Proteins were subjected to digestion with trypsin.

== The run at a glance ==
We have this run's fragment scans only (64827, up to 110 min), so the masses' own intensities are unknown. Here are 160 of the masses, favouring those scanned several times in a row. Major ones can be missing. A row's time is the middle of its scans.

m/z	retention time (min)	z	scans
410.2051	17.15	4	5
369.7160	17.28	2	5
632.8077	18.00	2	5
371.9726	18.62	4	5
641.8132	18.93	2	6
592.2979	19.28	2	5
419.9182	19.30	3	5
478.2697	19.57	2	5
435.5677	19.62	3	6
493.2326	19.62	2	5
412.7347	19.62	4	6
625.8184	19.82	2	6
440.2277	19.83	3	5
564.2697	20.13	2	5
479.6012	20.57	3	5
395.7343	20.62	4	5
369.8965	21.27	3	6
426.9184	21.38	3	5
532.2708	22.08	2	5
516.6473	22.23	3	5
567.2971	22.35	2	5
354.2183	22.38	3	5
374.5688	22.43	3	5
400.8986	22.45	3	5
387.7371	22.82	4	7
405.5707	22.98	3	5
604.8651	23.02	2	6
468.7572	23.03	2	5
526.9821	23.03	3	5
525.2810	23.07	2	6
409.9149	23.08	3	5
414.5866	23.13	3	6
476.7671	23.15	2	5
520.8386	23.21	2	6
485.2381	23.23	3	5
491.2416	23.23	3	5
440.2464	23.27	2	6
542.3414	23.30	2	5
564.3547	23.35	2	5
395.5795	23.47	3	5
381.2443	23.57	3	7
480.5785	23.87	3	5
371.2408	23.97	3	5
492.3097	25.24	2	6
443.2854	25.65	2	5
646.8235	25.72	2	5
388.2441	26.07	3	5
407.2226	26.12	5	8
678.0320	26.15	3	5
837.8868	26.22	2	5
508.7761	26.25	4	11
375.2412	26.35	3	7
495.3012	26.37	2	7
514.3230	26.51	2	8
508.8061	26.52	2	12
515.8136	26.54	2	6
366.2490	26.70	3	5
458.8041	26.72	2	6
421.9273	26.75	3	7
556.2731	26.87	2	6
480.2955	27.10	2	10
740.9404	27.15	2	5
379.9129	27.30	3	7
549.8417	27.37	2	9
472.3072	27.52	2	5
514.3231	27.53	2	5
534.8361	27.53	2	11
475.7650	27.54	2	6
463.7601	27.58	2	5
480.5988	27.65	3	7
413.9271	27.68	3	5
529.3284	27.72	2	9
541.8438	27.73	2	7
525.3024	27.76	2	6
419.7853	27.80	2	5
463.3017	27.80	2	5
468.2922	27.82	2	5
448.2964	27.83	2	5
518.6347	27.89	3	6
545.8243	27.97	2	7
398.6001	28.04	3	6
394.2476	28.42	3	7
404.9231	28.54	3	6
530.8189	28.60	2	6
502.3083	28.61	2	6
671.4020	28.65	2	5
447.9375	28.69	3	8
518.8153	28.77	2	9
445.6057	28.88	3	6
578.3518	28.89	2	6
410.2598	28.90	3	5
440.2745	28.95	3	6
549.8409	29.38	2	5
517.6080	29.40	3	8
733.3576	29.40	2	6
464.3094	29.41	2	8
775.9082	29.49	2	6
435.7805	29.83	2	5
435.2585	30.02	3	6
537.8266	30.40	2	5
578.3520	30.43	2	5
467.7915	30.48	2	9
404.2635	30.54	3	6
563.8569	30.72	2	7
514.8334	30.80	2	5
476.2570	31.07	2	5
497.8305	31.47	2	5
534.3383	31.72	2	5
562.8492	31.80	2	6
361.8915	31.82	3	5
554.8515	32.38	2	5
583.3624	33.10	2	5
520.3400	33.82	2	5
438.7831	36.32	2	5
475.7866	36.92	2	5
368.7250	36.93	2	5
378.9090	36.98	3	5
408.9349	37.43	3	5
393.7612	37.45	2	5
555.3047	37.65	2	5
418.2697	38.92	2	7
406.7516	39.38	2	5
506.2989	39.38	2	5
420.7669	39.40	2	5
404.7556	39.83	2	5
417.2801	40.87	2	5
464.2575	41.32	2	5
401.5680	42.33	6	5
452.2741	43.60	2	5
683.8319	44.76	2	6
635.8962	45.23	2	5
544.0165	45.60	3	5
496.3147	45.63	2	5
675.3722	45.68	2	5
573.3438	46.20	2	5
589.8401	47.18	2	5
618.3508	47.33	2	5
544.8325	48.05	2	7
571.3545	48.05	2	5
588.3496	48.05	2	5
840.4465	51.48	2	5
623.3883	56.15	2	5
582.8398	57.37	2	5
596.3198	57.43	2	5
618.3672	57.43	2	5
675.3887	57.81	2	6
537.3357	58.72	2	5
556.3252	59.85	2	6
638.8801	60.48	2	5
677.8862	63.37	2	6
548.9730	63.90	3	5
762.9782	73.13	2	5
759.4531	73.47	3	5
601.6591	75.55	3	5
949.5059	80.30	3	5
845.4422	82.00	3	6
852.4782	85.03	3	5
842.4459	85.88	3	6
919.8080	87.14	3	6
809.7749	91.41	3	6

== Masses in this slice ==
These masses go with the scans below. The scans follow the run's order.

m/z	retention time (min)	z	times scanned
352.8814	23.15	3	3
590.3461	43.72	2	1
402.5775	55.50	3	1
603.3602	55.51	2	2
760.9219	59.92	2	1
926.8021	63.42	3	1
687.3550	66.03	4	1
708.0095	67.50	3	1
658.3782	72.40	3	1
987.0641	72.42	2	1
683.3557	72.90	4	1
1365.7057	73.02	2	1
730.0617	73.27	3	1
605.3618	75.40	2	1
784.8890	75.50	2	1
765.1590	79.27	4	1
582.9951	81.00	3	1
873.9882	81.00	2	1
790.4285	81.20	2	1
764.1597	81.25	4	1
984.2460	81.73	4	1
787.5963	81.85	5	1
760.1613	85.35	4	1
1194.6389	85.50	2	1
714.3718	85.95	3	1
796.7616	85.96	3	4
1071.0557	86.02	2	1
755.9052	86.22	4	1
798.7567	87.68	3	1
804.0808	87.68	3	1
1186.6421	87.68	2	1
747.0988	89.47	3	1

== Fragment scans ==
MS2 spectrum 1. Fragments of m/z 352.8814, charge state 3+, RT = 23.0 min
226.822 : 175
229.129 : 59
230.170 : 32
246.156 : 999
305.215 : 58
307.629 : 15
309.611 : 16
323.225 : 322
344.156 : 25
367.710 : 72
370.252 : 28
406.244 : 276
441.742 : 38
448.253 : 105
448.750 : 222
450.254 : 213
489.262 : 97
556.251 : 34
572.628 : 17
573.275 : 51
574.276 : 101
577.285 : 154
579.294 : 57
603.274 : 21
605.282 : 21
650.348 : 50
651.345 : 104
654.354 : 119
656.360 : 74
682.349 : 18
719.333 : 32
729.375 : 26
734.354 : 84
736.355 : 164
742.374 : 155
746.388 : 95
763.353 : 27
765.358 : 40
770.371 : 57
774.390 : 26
Annotated peaks: nothing assigned
Best match: none found

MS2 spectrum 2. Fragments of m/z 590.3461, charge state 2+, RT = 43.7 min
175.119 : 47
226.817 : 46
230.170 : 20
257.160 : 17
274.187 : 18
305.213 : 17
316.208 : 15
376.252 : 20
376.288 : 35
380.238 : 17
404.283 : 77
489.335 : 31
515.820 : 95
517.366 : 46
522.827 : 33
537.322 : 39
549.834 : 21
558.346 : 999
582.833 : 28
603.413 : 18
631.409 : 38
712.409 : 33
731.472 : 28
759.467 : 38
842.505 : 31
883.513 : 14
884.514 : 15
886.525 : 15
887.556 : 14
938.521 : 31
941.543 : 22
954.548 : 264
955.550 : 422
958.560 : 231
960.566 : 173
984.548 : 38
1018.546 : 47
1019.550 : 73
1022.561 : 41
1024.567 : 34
Annotated peaks: 558.35: precursor-CH4SO++, 404.28: b1+, 175.12: y1+, 517.37: b2+, 759.47: b4+, 631.41: b3+, 376.29: a1+, 712.41: y6-CH4SO+, 842.51: b5-CH4SO+, 731.47: a4+, 274.19: y2+, 603.41: a3+, 305.21: whole tag, 257.16: y2-NH3+
Best match: [TMTpro]-VLNQM[Oxidation]VR - 0.90

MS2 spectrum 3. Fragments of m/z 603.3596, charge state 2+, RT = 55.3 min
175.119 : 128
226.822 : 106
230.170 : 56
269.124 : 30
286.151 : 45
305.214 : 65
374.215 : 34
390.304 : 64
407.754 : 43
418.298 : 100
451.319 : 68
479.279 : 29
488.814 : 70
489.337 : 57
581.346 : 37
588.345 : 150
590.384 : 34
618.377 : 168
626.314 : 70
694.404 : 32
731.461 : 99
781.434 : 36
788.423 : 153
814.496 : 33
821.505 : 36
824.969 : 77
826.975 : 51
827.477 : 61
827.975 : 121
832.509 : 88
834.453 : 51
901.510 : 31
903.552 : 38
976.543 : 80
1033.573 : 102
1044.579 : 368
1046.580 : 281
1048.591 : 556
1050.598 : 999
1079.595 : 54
Annotated peaks: 618.38: b3+, 788.42: y7+, 588.35: y5+, 175.12: y1+, 418.30: b1+, 731.46: b4+, 832.51: b5+, 305.21: whole tag, 390.30: a1+, 489.34: b2+, 286.15: y2-NH3+, 903.55: b6+, 374.22: y3+, 590.38: a3+, 814.50: b5-H2O+
Best match: [TMTpro]-IAELTAQR - 0.99

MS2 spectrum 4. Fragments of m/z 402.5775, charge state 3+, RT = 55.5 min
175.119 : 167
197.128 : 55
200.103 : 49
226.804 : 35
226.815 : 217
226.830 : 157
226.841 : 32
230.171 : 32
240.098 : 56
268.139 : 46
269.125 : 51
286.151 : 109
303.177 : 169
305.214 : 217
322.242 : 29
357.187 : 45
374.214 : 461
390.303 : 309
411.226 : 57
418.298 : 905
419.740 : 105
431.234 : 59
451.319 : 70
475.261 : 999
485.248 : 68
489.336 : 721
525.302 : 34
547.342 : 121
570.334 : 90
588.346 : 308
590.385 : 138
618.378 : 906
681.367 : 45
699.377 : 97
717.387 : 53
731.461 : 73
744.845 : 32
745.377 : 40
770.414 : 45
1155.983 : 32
The same neutral mass as scan 3, at another charge and at about the same time. Recurring here: that scan's b1+, b2+, b3+, b4+, y1+, y3+ and y5+.
Annotated peaks: 475.26: y4+, 618.38: b3+, 418.30: b1+, 489.34: b2+, 374.21: y3+, 390.30: a1+, 588.35: y5+, 305.21: whole tag, 303.18: y2+, 175.12: y1+, 590.39: a3+, 286.15: y2-NH3+, 699.38: y6-H2O+, 570.33: y5-H2O+, 731.46: b4+, 717.39: y6+, 200.10: internal AQ, 770.41: y7-H2O+, 357.19: y3-NH3+
Best match: [TMTpro]-IAELTAQR - 0.99

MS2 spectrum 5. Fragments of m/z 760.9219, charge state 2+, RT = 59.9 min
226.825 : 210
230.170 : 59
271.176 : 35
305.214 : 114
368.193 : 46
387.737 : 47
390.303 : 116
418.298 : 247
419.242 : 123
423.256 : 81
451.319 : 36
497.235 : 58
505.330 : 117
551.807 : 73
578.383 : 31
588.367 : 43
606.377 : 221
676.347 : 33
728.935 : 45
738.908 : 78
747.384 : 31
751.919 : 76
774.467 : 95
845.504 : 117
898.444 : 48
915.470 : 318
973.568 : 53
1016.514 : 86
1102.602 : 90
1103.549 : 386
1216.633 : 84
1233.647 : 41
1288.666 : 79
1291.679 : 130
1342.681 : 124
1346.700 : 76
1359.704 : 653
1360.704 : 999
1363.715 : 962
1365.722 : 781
Annotated peaks: 1103.55: y10+, 915.47: y8+, 418.30: b1+, 606.38: b3+, 419.24: y3+, 845.50: b6+, 505.33: b2+, 390.30: a1+, 305.21: whole tag, 774.47: b5+, 1102.60: b8+, 1016.51: y9+, 751.92: precursor-H2O++, 497.24: internal PAAQE, 973.57: b7+, 898.44: y8-NH3+, 368.19: internal PAAQ, 588.37: b3-H2O+, 1233.65: b9+, 271.18: y2-NH3+, 676.35: y5+, 578.38: a3+, 747.38: y6+
Best match: [TMTpro]-LSTPAAQEMIR - 0.99

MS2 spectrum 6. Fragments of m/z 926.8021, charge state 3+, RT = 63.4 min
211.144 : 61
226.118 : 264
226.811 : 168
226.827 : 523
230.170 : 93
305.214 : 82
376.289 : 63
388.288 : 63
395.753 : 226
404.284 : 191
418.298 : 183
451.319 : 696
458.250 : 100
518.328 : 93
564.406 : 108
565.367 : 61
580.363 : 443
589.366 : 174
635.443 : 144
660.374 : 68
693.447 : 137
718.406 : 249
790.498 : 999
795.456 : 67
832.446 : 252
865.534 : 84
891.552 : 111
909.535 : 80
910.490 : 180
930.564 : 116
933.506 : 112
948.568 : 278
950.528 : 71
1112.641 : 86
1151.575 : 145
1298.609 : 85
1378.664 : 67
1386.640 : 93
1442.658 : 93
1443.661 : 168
Annotated peaks: 790.50: y4+, 451.32: y1+, 580.36: y2+, 948.57: y6+, 226.12: internal PQ, 832.45: b5+, 718.41: b4+, 395.75: y4++, 404.28: b1+, 589.37: b3+, 1151.58: b7+, 693.45: y3+, 930.56: y6-H2O+, 933.51: b6+, 891.55: y5+, 518.33: b2+, 1442.66: b10+, 1298.61: b8+, 305.21: whole tag, 660.37: y9-NH3++, 1378.66: b10-CH4SO+, 376.29: a1+, 211.14: internal PI
Best match: [TMTpro]-VNAENTW[Dioxidation]M[Oxidation]SGPQYGTPIEK[TMTpro] - 0.90

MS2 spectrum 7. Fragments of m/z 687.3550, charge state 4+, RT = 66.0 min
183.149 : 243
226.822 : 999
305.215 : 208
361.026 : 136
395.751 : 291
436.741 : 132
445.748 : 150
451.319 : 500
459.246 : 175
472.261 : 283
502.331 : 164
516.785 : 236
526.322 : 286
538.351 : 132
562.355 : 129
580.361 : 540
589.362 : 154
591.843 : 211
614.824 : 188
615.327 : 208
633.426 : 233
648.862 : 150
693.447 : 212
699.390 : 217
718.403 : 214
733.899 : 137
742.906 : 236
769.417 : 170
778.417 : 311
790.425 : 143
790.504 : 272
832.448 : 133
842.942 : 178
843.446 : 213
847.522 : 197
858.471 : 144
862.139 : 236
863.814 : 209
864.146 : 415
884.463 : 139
Compared with scan 6, the neutral mass is about 31.99 Da lighter. Recurring here: that scan's b3+, b4+, b5+, y1+, y2+, y3+, y4+ and y4++.
Annotated peaks: 580.36: y2+, 451.32: y1+, 395.75: y4++, 790.50: y4+, 718.40: b4+, 693.45: y3+, 305.22: whole tag, 589.36: b3+, 832.45: b5+, 562.36: y2-H2O+
Best match: [TMTpro]-VNAENTWM[Oxidation]SGPQYGTPIEK[TMTpro] - 0.90

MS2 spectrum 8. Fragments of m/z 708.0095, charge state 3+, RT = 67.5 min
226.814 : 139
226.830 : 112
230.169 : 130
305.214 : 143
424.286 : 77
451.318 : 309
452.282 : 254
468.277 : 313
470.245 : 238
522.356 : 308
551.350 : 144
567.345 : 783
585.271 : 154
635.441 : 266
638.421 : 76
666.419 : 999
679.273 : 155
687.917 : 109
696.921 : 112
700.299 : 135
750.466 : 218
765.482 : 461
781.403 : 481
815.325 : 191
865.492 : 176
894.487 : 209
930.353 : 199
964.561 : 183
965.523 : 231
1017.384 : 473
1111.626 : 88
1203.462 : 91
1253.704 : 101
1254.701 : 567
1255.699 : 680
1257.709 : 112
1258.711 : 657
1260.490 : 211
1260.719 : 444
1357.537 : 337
Annotated peaks: 666.42: b3+, 567.35: b2+, 1017.38: y9+, 765.48: b4+, 1357.54: y12+, 468.28: b1+, 470.25: y4+, 1260.49: y11+, 930.35: y8+, 815.33: y7+, 679.27: y12++, 585.27: y5+, 305.21: whole tag, 700.30: y6+, 1203.46: y10+, 638.42: a3+
Best match: [TMTpro]-YVVVPGWSDDDDSAHR - 0.99
Apparently also in the isolation window: [TMTpro]-FVDDIAK[TMTpro] (2+, m/z 708.42): 451.32: y1+, 522.36: y2+, 551.35: b2+, 635.44: y3+, 750.47: y4+, 781.40: b4+, 865.49: y5+, 894.49: b5+, 964.56: y6+, 965.52: b6+

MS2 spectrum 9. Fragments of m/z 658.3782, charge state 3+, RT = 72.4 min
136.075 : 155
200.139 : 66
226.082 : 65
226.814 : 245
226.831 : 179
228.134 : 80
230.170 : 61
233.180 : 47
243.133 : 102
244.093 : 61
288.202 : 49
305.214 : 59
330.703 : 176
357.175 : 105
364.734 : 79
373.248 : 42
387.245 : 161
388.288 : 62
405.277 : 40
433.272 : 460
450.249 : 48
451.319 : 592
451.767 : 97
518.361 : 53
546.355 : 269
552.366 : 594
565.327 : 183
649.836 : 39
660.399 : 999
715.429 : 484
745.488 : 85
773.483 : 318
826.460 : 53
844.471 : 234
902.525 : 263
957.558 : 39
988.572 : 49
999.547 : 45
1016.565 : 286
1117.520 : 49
Annotated peaks: 660.40: b3+, 552.37: y2+, 451.32: y1+, 715.43: y3+, 433.27: b1+, 773.48: b4+, 1016.57: b6+, 546.36: b2+, 902.53: b5+, 844.47: y4+, 136.08: Y immonium, 357.18: internal NIE, 243.13: internal IE, 745.49: a4+, 228.13: internal LN, 200.14: internal LN-CO, 226.08: internal EN-H2O, 244.09: internal EN, 305.21: whole tag, 826.46: y4-H2O+, 518.36: a2+, 988.57: a6+, 999.55: b6-NH3+, 405.28: a1+, 957.56: y5+
Best match: [TMTpro]-QLNIENLEYTK[TMTpro] - 0.99

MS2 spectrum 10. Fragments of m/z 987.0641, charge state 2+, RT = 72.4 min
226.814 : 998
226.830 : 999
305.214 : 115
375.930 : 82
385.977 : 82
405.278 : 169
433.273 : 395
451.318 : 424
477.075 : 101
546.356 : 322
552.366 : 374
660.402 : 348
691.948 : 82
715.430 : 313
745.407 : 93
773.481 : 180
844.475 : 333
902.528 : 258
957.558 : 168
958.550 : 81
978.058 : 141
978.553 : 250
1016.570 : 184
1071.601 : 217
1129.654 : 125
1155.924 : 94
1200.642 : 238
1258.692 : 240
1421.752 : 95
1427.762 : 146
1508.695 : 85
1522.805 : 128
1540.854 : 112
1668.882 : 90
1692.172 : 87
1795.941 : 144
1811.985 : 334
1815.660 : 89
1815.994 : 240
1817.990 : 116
The same neutral mass as scan 9, in a different charge state and at about the same time. The peaks in common include scan 9's b4+, b5+, b6+, y1+, y2+, y3+, y4+ and y5+.
Annotated peaks: 451.32: y1+, 433.27: b1+, 552.37: y2+, 660.40: b3+, 844.48: y4+, 546.36: b2+, 715.43: y3+, 902.53: b5+, 978.55: precursor-NH3++, 1258.69: b8+, 1200.64: y7+, 1071.60: y6+, 1016.57: b6+, 773.48: b4+, 405.28: a1+, 957.56: y5+, 1427.76: y9+, 978.06: precursor-H2O++, 1522.81: b10+, 1129.65: b7+, 305.21: whole tag, 1540.85: y10+, 1421.75: b9+
Best match: [TMTpro]-QLNIENLEYTK[TMTpro] - 0.99

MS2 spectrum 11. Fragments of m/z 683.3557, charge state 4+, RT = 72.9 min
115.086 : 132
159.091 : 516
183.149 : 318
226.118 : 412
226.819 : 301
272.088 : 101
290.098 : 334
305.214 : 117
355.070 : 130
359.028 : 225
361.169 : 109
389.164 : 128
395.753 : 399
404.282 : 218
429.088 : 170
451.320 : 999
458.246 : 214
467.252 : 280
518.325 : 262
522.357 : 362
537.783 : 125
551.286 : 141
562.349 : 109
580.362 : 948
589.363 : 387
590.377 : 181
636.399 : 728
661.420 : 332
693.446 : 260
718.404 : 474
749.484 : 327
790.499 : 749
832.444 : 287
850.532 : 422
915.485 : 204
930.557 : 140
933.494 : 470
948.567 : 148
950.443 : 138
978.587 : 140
Relative to scan 7, this peptide measures about 16.00 Da lighter. The peaks in common include that scan's b3+, b4+, b5+, y1+, y2+, y3+, y4+ and y4++.
Annotated peaks: 451.32: y1+, 580.36: y2+, 790.50: y4+, 159.09: W immonium, 718.40: b4+, 933.49: b6+, 226.12: internal PQ, 395.75: y4++, 589.36: b3+, 832.44: b5+, 518.33: b2+, 693.45: y3+, 404.28: b1+, 915.49: b6-H2O+, 948.57: y6+, 930.56: y6-H2O+, 305.21: whole tag, 562.35: y2-H2O+
Best match: [TMTpro]-VNAENTWMSGPQYGTPIEK[TMTpro] - 0.99

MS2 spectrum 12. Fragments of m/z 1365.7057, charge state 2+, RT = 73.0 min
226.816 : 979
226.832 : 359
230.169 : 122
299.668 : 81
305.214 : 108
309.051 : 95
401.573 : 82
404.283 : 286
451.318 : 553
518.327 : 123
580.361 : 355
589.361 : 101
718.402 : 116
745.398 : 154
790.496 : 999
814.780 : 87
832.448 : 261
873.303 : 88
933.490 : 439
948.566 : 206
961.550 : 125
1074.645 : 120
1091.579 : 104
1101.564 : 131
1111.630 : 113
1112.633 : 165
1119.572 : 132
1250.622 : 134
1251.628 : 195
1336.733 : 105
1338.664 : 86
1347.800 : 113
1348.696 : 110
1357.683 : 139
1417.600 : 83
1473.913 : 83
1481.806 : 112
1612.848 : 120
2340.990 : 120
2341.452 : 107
Same neutral mass as scan 11, in a different charge state and at about the same time. The peaks in common include scan 11's b3+, b4+, b5+, b6+, y1+, y2+, y4+ and y6+.
Annotated peaks: 790.50: y4+, 451.32: y1+, 933.49: b6+, 580.36: y2+, 404.28: b1+, 832.45: b5+, 948.57: y6+, 1251.63: b8+ isotope, 1250.62: b8+, 1119.57: b7+, 1101.56: b7-H2O+, 518.33: b2+, 718.40: b4+, 1111.63: y7+, 305.21: whole tag, 1336.73: y9+, 1091.58: a7+, 589.36: b3+
Best match: [TMTpro]-VNAENTWMSGPQYGTPIEK[TMTpro] - 0.99

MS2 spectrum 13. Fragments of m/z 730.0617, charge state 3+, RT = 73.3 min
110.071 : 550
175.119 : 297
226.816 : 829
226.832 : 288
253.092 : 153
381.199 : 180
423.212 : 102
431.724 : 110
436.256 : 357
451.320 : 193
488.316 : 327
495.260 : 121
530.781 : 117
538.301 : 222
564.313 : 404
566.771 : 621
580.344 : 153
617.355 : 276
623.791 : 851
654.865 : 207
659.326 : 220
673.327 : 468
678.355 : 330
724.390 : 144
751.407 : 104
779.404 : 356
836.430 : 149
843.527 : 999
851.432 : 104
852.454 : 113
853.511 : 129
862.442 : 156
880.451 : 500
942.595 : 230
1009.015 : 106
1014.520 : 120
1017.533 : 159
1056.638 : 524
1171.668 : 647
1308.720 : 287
Annotated peaks: 843.53: y7+, 623.79: b8++, 1171.67: y10+, 566.77: b7++, 110.07: H immonium, 1056.64: y9+, 880.45: b5+, 673.33: b9++, 564.31: b2+, 436.26: b1+, 779.40: b4+, 678.36: b3+, 488.32: y4+, 175.12: y1+, 1308.72: y11+, 617.36: y5+, 942.60: y8+, 654.87: y11++, 862.44: b5-H2O+, 253.09: internal HD, 724.39: precursor-NH3+++, 852.45: a5+, 751.41: a4+
Best match: [TMTpro]-MQNTTHDNVILELTVR - 0.99

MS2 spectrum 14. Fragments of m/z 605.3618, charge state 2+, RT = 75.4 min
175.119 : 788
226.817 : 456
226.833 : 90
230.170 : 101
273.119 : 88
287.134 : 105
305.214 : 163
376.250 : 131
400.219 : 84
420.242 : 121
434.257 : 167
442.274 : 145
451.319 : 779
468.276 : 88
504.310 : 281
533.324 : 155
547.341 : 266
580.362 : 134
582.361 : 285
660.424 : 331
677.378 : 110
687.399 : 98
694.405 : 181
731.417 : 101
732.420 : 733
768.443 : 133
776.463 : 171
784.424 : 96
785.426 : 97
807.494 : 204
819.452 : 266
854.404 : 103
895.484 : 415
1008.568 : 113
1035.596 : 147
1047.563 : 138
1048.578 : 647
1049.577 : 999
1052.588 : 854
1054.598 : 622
Annotated peaks: 175.12: y1+, 660.42: b3+, 547.34: b2+, 807.49: b4+, 776.46: y6+, 434.26: b1+, 305.21: whole tag, 1035.60: b6+, 273.12: y2-NH3+
Best match: [TMTpro]-EIIFLDR - 0.99
Apparently also in the isolation window: [TMTpro]-AQLDYLINEK[TMTpro] (3+, m/z 605.69): 451.32: y1+, 504.31: b2+, 580.36: y2+, 694.41: y3+, 732.42: b4+, 895.48: b5+, 1008.57: b6+

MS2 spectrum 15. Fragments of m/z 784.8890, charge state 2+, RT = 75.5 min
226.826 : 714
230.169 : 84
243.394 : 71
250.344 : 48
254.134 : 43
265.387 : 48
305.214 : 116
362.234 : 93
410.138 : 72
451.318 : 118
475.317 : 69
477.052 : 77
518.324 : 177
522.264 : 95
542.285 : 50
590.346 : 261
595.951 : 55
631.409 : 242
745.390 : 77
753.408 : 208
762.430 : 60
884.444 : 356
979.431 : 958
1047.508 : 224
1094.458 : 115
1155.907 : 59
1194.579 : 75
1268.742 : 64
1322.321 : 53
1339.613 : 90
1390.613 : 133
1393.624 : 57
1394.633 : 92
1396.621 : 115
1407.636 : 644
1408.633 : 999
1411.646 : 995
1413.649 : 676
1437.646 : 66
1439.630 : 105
Annotated peaks: 979.43: y7+, 884.44: b5+, 590.35: b3+, 1047.51: b6+, 753.41: b4+, 305.21: whole tag, 1094.46: y8+, 522.26: y4+, 362.23: b1+, 1194.58: b7+, 410.14: internal DYM, 475.32: b2+
Best match: [TMTpro]-GIDYMYFAER - 0.99

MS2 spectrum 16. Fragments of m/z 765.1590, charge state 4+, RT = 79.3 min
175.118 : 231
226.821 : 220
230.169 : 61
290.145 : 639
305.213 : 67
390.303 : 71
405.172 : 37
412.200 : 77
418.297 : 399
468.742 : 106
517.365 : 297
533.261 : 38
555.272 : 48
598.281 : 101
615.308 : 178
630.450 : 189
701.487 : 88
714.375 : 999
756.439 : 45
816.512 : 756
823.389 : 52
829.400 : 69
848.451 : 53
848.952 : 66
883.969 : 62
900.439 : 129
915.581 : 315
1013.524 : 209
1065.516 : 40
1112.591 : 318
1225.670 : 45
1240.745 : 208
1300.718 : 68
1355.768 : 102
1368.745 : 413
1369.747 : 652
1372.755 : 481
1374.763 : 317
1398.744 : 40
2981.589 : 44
Annotated peaks: 175.12: y1+, 305.21: whole tag, 848.95: y12++ isotope, 883.97: y13++, 848.45: y12++, 823.39: b4+, 1065.52: b6+
Best match: [TMTpro]-M[Oxidation]EQNLELLATAETW[Trp->Kynurenin]DNGK[TMTpro]PIR - 0.35; other - 0.65

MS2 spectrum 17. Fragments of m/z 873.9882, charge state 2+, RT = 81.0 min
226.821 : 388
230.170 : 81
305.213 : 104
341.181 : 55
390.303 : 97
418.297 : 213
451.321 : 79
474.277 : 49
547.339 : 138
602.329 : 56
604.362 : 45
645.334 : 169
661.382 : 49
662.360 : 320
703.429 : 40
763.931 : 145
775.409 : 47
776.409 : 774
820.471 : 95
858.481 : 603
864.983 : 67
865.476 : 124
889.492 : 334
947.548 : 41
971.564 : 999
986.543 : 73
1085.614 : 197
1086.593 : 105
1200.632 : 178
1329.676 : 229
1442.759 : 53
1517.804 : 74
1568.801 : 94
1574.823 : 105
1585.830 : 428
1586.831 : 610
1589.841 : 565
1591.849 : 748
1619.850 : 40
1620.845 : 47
Annotated peaks: 971.56: y9+, 776.41: b4+, 858.48: y8+, 889.49: b5+, 662.36: y6+, 1329.68: y12+, 418.30: b1+, 1085.61: b7+, 1200.63: y11+, 645.33: y6-NH3+, 547.34: b2+, 865.48: precursor-NH3++, 1086.59: y10+, 305.21: whole tag, 390.30: a1+, 986.54: b6+, 864.98: precursor-H2O++, 341.18: internal VPGS, 661.38: b3+
Best match: [TMTpro]-LENDIPVPGSVFR - 0.99

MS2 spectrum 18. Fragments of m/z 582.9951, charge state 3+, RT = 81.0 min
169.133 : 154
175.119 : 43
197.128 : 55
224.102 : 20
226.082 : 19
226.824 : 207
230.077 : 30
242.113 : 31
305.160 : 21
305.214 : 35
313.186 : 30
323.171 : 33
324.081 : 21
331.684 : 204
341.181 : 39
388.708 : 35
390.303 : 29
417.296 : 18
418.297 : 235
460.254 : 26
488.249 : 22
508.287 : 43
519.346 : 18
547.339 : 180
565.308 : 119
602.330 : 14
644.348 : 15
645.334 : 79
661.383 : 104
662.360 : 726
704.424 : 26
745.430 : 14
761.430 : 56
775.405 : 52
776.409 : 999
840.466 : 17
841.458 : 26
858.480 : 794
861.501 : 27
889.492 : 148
Same neutral mass as scan 17, in a different charge state and at about the same time. Shared peaks include that scan's b1+, b2+, b3+, b4+, b5+, y6+ and y8+.
Annotated peaks: 776.41: b4+, 858.48: y8+, 662.36: y6+, 418.30: b1+, 331.68: y6++, 547.34: b2+, 169.13: internal PV-CO, 889.49: b5+, 565.31: y5+, 661.38: b3+, 645.33: y6-NH3+, 761.43: y7+, 197.13: internal PV, 175.12: y1+, 508.29: y4+, 341.18: internal VPGS, 305.21: whole tag, 323.17: y6-NH3++, 242.11: internal PGS, 230.08: internal ND, 390.30: a1+, 861.50: a5+, 841.46: y8-NH3+, 488.25: internal PGSVF, 305.16: y2-NH3+, 224.10: internal PGS-H2O, 519.35: a2+, 840.47: y8-H2O+
Best match: [TMTpro]-LENDIPVPGSVFR - 0.99

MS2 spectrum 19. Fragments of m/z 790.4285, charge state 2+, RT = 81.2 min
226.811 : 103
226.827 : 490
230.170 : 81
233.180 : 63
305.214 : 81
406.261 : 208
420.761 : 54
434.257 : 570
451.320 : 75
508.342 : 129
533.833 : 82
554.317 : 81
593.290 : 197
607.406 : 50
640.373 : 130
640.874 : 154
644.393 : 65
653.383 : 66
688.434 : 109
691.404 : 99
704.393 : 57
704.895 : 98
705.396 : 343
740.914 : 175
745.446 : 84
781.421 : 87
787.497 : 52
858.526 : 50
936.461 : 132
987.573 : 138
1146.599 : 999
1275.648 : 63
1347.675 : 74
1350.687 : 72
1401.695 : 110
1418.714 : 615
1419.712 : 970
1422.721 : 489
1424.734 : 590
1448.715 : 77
Annotated peaks: 1146.60: y10+, 434.26: b1+, 406.26: a1+, 593.29: y5+, 987.57: b6+, 936.46: y8+, 781.42: precursor-H2O++, 745.45: b4+, 305.21: whole tag, 554.32: internal PLTLE, 653.38: internal PLTLEV, 644.39: b3+, 858.53: b5+
Best match: [TMTpro]-EPLTLEVMGMR - 0.99

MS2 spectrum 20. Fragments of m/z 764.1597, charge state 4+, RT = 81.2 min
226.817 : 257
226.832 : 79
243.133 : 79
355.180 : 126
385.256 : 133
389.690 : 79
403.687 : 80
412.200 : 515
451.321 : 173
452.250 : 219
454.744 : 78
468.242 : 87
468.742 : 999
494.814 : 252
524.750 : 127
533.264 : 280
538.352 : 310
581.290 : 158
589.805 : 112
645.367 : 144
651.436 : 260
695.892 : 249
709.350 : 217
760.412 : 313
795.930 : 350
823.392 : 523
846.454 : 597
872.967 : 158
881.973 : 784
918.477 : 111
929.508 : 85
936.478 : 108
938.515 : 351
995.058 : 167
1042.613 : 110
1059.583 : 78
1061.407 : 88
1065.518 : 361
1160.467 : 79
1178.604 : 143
Annotated peaks: 881.97: y13++, 846.45: y12++, 823.39: b4+, 1065.52: b6+, 938.52: y14++, 795.93: y11++, 760.41: y10++, 494.81: y6++, 695.89: y9++, 452.25: b1+, 709.35: b3+, 995.06: y15++, 872.97: y13-H2O++, 581.29: b2+, 645.37: y8++, 1178.60: b7+, 385.26: y3+, 936.48: b5+, 929.51: y14-H2O++, 243.13: internal LE, 1059.58: y16++
Best match: [TMTpro]-M[Oxidation]EQNLELLATAETWDNGK[TMTpro]PIR - 0.99

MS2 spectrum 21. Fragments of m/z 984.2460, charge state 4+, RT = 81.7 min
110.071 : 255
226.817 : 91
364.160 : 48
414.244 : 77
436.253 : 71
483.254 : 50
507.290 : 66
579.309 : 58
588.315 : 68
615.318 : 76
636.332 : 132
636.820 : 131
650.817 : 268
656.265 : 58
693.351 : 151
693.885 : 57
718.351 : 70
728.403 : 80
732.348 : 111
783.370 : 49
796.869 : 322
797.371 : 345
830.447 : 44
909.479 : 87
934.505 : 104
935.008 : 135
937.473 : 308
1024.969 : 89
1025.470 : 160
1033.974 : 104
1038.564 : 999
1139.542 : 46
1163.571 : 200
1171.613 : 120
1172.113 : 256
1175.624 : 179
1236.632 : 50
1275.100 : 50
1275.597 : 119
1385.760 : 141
Annotated peaks: 1038.56: y10+, 797.37: b11++ isotope, 796.87: b11++, 937.47: b6+, 650.82: b9++, 1172.11: y22++ isotope, 110.07: H immonium, 1163.57: b8+, 1175.62: y11+, 1025.47: b15-H2O++ isotope, 693.35: b4+, 1385.76: y13+, 935.01: y18++ isotope, 636.33: b3+, 1171.61: y22++, 1275.60: b20++ isotope, 732.35: b10++, 934.51: y18++, 1033.97: b15++, 1024.97: b15-H2O++, 909.48: a6+, 728.40: y7+, 414.24: y4+, 615.32: y6+, 436.25: b1+, 588.32: y11++, 507.29: b2+, 656.27: internal PEHYE, 579.31: y11-H2O++, 1275.10: b20++, 483.25: internal PLGTN, 364.16: internal PEH
Best match: [TMTpro]-MAEGPFPEHYEPFETPLGTNPLHPNVISNPAAR - 0.99

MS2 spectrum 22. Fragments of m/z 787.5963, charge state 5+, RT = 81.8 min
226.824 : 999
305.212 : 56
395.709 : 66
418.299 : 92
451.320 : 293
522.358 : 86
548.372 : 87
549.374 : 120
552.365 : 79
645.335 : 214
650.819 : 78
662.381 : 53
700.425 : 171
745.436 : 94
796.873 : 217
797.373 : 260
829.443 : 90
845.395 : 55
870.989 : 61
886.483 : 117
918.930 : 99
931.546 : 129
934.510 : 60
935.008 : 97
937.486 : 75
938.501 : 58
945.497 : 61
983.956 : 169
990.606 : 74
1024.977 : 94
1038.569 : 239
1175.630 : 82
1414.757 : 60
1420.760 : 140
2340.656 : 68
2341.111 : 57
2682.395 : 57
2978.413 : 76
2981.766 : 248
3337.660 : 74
The same neutral mass as scan 21, in a different charge state and at about the same time. Recurring here: scan 21's b6+, b9++, b11++, y10+, y11+ and y18++.
Annotated peaks: 797.37: b11++ isotope, 1038.57: y10+, 796.87: b11++, 918.93: b13++, 935.01: y18++ isotope, 1024.98: b15-H2O++, 829.44: y16++, 1175.63: y11+, 650.82: b9++, 937.49: b6+, 934.51: y18++, 305.21: whole tag, 845.40: b12++
Best match: [TMTpro]-MAEGPFPEHYEPFETPLGTNPLHPNVISNPAAR - 0.90

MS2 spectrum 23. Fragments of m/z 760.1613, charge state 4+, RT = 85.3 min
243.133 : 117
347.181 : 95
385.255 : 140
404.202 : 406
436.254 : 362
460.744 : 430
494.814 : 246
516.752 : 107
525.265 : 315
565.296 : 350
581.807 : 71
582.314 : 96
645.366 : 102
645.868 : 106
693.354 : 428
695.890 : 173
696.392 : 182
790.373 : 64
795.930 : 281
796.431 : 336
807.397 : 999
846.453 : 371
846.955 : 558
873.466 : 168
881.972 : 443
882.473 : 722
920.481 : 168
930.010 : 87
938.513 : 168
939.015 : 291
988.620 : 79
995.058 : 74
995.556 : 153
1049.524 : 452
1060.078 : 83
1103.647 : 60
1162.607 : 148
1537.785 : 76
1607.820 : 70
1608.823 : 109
Against scan 20, this peptide measures about 15.99 Da lighter. Recurring here: scan 20's y6++, y8++, y9++, y11++, y12++, y13++, y14++ and y15++. Moved by the same mass: that scan's b1+ to 436.25, b2+ to 565.30, b3+ to 693.35, b4+ to 807.40, b5+ to 920.48.
Annotated peaks: 807.40: b4+, 882.47: y13++ isotope, 846.96: y12++ isotope, 1049.52: b6+, 881.97: y13++, 693.35: b3+, 846.45: y12++, 436.25: b1+, 565.30: b2+, 796.43: y11++ isotope, 939.02: y14++ isotope, 795.93: y11++, 494.81: y6++, 696.39: y9++ isotope, 695.89: y9++, 873.47: y13-NH3++, 920.48: b5+, 938.51: y14++, 995.56: y15++ isotope, 1162.61: b7+, 385.26: y3+, 243.13: internal LE, 645.87: y8++ isotope, 645.37: y8++, 988.62: y6+, 995.06: y15++, 790.37: b4-NH3+, 1103.65: y7+
Best match: [TMTpro]-MEQNLELLATAETWDNGK[TMTpro]PIR - 0.99

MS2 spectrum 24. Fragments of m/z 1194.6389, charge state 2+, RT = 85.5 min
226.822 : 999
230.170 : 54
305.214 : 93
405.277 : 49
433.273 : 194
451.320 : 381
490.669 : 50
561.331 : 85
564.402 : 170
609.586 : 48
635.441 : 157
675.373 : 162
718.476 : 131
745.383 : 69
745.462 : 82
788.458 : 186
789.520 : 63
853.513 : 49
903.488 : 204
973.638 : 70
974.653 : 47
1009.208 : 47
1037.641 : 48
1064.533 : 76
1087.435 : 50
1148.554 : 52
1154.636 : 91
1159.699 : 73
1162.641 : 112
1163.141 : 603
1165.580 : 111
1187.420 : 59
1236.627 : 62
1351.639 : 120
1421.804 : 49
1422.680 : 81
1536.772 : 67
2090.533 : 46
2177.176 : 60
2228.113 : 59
Annotated peaks: 451.32: y1+, 903.49: b5+, 433.27: b1+, 788.46: b4+, 564.40: y2+, 675.37: b3+, 635.44: y3+, 718.48: y4-CH4SO+, 1351.64: b9+, 1162.64: precursor-CH4SO++, 1165.58: b7+, 305.21: whole tag, 561.33: b2+, 1422.68: b10+, 1159.70: y9-CH4SO+, 973.64: y7-CH4SO+, 789.52: y5-CH4SO+, 1236.63: b8+, 1148.55: b7-NH3+, 405.28: a1+, 1421.80: y11-CH4SO+, 853.51: y5+, 1037.64: y7+
Best match: [TMTpro]-QQNIDFDADALAM[Oxidation]ALK[TMTpro] - 0.99

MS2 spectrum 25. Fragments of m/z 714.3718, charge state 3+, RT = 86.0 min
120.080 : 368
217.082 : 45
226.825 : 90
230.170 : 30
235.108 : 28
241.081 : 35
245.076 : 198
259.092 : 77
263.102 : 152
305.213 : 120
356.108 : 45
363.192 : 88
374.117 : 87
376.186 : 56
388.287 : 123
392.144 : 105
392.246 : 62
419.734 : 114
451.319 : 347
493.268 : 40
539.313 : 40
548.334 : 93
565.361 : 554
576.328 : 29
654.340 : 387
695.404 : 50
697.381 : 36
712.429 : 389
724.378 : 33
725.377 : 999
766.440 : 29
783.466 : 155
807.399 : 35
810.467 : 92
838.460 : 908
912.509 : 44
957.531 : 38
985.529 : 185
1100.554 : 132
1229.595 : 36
Annotated peaks: 725.38: b4+, 838.46: b5+, 565.36: y2+, 712.43: y3+, 654.34: b3+, 120.08: F immonium, 451.32: y1+, 245.08: internal DE, 985.53: b6+, 783.47: y4+, 263.10: internal FD, 1100.55: b7+, 305.21: whole tag, 392.14: internal FDE, 548.33: y2-NH3+, 810.47: a5+, 374.12: internal DEE, 259.09: internal EE, 392.25: b1+, 376.19: internal LFD, 695.40: y3-NH3+, 217.08: internal DE-CO, 356.11: internal DEE-H2O, 912.51: y5+, 539.31: b2+, 957.53: a6+, 697.38: a4+, 1229.60: b8+, 241.08: internal EE-H2O, 766.44: y4-NH3+, 235.11: internal FD-CO
Best match: [TMTpro]-SFDALFDEEAFNK[TMTpro] - 0.99

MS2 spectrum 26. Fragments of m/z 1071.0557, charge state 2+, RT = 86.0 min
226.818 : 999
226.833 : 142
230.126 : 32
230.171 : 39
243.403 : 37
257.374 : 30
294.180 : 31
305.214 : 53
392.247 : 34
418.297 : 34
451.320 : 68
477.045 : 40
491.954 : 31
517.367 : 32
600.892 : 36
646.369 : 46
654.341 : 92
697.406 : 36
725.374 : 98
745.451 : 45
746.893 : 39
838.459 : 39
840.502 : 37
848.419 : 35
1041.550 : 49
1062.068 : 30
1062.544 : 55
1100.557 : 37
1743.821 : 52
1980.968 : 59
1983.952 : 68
Same neutral mass as scan 25, at another charge and at about the same time. Shared peaks include that scan's b1+, b3+, b4+, b5+, b7+ and y1+.
Annotated peaks: 725.37: b4+, 654.34: b3+, 451.32: y1+, 1062.54: precursor-NH3++, 305.21: whole tag, 1041.55: y6+, 838.46: b5+, 1100.56: b7+, 392.25: b1+
Best match: [TMTpro]-SFDALFDEEAFNK[TMTpro] - 0.99

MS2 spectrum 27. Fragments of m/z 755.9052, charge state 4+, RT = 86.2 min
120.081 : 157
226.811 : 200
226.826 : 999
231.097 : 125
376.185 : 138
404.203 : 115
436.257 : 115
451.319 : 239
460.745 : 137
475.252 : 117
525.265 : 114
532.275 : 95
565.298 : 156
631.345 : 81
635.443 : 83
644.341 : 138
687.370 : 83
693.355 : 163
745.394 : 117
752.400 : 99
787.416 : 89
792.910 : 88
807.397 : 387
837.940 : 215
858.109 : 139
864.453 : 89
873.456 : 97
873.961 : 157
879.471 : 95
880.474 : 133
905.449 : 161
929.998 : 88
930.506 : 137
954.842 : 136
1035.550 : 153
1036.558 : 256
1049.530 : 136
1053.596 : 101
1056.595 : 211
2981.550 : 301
Relative to scan 23, this peptide measures about 17.02 Da lighter. The peaks in common include that scan's b1+, b2+, b3+, b4+ and b6+. Moved by the same mass, divided by the ion's charge: scan 23's y9++ to 687.37, y11++ to 787.42, y12++ to 837.94, y13++ to 873.46, y14++ to 930.00.
Annotated peaks: 807.40: b4+, 837.94: y12++, 693.36: b3+, 873.96: y13++ isotope, 565.30: b2+, 930.51: y14++ isotope, 1049.53: b6+, 436.26: b1+, 873.46: y13++, 787.42: y11++, 864.45: y13-H2O++, 930.00: y14++, 687.37: y9++
Best match: [TMTpro]-MEQNLELLATAETWDN[Ammonia-loss]GK[TMTpro]PIR - 0.65; other - 0.35

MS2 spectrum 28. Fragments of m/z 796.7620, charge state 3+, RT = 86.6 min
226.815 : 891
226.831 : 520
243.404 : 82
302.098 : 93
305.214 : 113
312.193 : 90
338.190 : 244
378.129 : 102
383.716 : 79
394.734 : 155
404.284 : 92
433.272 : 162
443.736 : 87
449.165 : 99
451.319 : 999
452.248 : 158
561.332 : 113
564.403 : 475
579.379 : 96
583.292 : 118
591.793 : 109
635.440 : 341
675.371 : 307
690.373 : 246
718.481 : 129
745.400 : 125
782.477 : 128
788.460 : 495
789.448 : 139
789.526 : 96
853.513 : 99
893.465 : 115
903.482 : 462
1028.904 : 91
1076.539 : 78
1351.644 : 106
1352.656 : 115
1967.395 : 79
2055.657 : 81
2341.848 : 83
Same neutral mass as scan 24, in a different charge state. Shared peaks include scan 24's b3+, b4+, b5+, b9+, y1+, y2+, y3+ and y5+.
Annotated peaks: 451.32: y1+, 788.46: b4+, 564.40: y2+, 903.48: b5+, 635.44: y3+, 675.37: b3+, 433.27: b1+, 718.48: y4-CH4SO+, 782.48: y4+, 1352.66: b9+ isotope, 305.21: whole tag, 561.33: b2+, 1351.64: b9+, 378.13: internal DFD, 853.51: y5+, 449.17: internal DFDA, 302.10: internal DAD
Best match: [TMTpro]-QQNIDFDADALAM[Oxidation]ALK[TMTpro] - 0.99

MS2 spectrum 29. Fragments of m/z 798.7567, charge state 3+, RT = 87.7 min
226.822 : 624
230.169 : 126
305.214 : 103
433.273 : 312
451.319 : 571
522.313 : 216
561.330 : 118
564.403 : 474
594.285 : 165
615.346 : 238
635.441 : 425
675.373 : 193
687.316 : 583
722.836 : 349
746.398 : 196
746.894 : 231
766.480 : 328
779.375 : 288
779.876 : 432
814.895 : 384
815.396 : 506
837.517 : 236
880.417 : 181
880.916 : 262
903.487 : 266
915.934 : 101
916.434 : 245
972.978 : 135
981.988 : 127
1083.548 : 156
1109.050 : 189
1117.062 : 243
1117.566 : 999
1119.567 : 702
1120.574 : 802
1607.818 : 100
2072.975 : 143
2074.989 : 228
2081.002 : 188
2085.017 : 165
Annotated peaks: nothing assigned
Best match: no peptide assigned

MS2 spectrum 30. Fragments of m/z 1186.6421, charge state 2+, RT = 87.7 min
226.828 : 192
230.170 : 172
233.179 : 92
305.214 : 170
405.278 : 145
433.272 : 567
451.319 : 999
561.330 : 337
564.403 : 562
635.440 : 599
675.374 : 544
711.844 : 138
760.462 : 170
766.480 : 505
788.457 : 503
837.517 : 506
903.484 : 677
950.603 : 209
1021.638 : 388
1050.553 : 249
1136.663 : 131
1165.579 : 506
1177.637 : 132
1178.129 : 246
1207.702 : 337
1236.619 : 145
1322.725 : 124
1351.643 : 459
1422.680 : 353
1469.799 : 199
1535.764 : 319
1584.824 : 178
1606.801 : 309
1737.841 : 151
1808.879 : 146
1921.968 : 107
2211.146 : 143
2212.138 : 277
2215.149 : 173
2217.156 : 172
Compared with scan 24, the neutral mass is about 15.99 Da lighter. Shared peaks include scan 24's b5+, b7+, b8+, b9+, b10+, y1+, y2+ and y3+. Moved by the same mass: scan 24's y5+ to 837.52, y7+ to 1021.64.
Annotated peaks: 451.32: y1+, 903.48: b5+, 635.44: y3+, 433.27: b1+, 564.40: y2+, 675.37: b3+, 1165.58: b7+, 837.52: y5+, 766.48: y4+, 788.46: b4+, 1351.64: b9+, 1021.64: y7+, 1422.68: b10+, 1207.70: y9+, 561.33: b2+, 1535.76: b11+, 1606.80: b12+, 1050.55: b6+, 1178.13: precursor-NH3++, 950.60: y6+, 1469.80: y11+, 1584.82: y12+, 760.46: a4+, 305.21: whole tag, 1737.84: b13+, 1808.88: b14+, 1236.62: b8+, 405.28: a1+, 1177.64: precursor-H2O++, 1136.66: y8+, 1322.73: y10+, 1921.97: b15+
Best match: [TMTpro]-QQNIDFDADALAMALK[TMTpro] - 0.99

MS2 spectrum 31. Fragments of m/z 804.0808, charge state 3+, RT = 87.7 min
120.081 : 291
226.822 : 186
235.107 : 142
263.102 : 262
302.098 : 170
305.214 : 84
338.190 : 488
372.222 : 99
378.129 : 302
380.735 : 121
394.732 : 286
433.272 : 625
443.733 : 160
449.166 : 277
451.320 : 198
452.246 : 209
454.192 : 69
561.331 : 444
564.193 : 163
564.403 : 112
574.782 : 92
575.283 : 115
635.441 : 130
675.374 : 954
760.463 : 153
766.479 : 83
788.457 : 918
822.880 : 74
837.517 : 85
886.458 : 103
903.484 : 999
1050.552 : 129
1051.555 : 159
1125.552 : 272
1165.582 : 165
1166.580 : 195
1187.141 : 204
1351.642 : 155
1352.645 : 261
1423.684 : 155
Compared with scan 30, this peptide measures about 37.95 Da heavier. Recurring here: scan 30's b5+, b6+, b7+, y1+, y2+, y3+, y4+ and y5+.
Annotated peaks: 903.48: b5+, 675.37: b3+, 788.46: b4+, 433.27: b1+, 561.33: b2+, 378.13: internal DFD, 120.08: F immonium, 449.17: internal DFDA, 263.10: internal DF, 451.32: y1+, 1166.58: b7+ isotope, 1165.58: b7+, 1051.56: b6+ isotope, 760.46: a4+, 235.11: internal DF-CO, 635.44: y3+, 1050.55: b6+, 564.40: y2+, 886.46: b5-NH3+, 837.52: y5+, 305.21: whole tag, 766.48: y4+
Best match: [TMTpro]-QQNIDFDADALAMALK[TMTpro], carrying a calcium ion in place of two protons (+37.947 Da) at an undetermined site - 0.90

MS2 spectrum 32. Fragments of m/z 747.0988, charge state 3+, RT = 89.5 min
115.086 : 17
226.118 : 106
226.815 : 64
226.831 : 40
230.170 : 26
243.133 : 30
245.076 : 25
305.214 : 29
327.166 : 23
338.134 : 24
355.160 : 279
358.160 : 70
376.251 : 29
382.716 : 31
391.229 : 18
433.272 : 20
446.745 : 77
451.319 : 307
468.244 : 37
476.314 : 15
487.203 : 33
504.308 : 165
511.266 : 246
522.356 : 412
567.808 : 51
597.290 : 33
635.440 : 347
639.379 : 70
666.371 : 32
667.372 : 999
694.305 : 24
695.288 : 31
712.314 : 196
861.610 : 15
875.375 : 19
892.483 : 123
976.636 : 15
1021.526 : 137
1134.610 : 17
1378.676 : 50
Annotated peaks: 667.37: b4+, 522.36: y2+, 635.44: y3+, 451.32: y1+, 355.16: internal PQE, 712.31: internal PQELED, 504.31: b3+, 1021.53: b7+, 892.48: b6+, 226.12: internal PQ, 639.38: a4+, 358.16: internal LED, 1378.68: b10+, 468.24: internal PQEL, 597.29: internal PQELE, 487.20: internal ELED, 243.13: internal EL, 305.21: whole tag, 376.25: b1+, 245.08: internal ED, 433.27: b2+, 1134.61: b8+, 476.31: a3+, 861.61: y5+, 976.64: y6+
Best match: [TMTpro]-AGAYPQELEDLILAK[TMTpro] - 0.99

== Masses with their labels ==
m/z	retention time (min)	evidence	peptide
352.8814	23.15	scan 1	no label
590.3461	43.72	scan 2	[TMTpro]-VLNQM[Oxidation]VR
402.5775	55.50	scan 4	[TMTpro]-IAELTAQR
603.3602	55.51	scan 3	[TMTpro]-IAELTAQR
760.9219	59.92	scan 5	[TMTpro]-LSTPAAQEMIR
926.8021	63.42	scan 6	[TMTpro]-VNAENTW[Dioxidation]M[Oxidation]SGPQYGTPIEK[TMTpro]
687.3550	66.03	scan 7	[TMTpro]-VNAENTWM[Oxidation]SGPQYGTPIEK[TMTpro]
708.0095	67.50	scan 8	[TMTpro]-YVVVPGWSDDDDSAHR
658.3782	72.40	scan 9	[TMTpro]-QLNIENLEYTK[TMTpro]
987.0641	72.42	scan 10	[TMTpro]-QLNIENLEYTK[TMTpro]
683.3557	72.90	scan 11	[TMTpro]-VNAENTWMSGPQYGTPIEK[TMTpro]
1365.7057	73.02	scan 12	[TMTpro]-VNAENTWMSGPQYGTPIEK[TMTpro]
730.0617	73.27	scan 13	[TMTpro]-MQNTTHDNVILELTVR
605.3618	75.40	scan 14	[TMTpro]-EIIFLDR
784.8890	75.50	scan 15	[TMTpro]-GIDYMYFAER
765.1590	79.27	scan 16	[TMTpro]-M[Oxidation]EQNLELLATAETW[Trp->Kynurenin]DNGK[TMTpro]PIR (only a guess)
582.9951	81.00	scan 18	[TMTpro]-LENDIPVPGSVFR
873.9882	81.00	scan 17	[TMTpro]-LENDIPVPGSVFR
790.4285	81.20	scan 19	[TMTpro]-EPLTLEVMGMR
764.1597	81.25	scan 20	[TMTpro]-M[Oxidation]EQNLELLATAETWDNGK[TMTpro]PIR
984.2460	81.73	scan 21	[TMTpro]-MAEGPFPEHYEPFETPLGTNPLHPNVISNPAAR
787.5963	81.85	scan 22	[TMTpro]-MAEGPFPEHYEPFETPLGTNPLHPNVISNPAAR
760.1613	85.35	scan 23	[TMTpro]-MEQNLELLATAETWDNGK[TMTpro]PIR
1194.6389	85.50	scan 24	[TMTpro]-QQNIDFDADALAM[Oxidation]ALK[TMTpro]
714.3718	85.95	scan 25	[TMTpro]-SFDALFDEEAFNK[TMTpro]
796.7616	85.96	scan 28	[TMTpro]-QQNIDFDADALAM[Oxidation]ALK[TMTpro]
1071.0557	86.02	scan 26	[TMTpro]-SFDALFDEEAFNK[TMTpro]
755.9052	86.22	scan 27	[TMTpro]-MEQNLELLATAETWDN[Ammonia-loss]GK[TMTpro]PIR (uncertain)
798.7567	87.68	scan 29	no label
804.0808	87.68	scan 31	[TMTpro]-QQNIDFDADALAMALK[TMTpro] with a calcium ion in place of two protons (+37.947 Da); the site is not settled
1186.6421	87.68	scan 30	[TMTpro]-QQNIDFDADALAMALK[TMTpro]
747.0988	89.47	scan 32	[TMTpro]-AGAYPQELEDLILAK[TMTpro]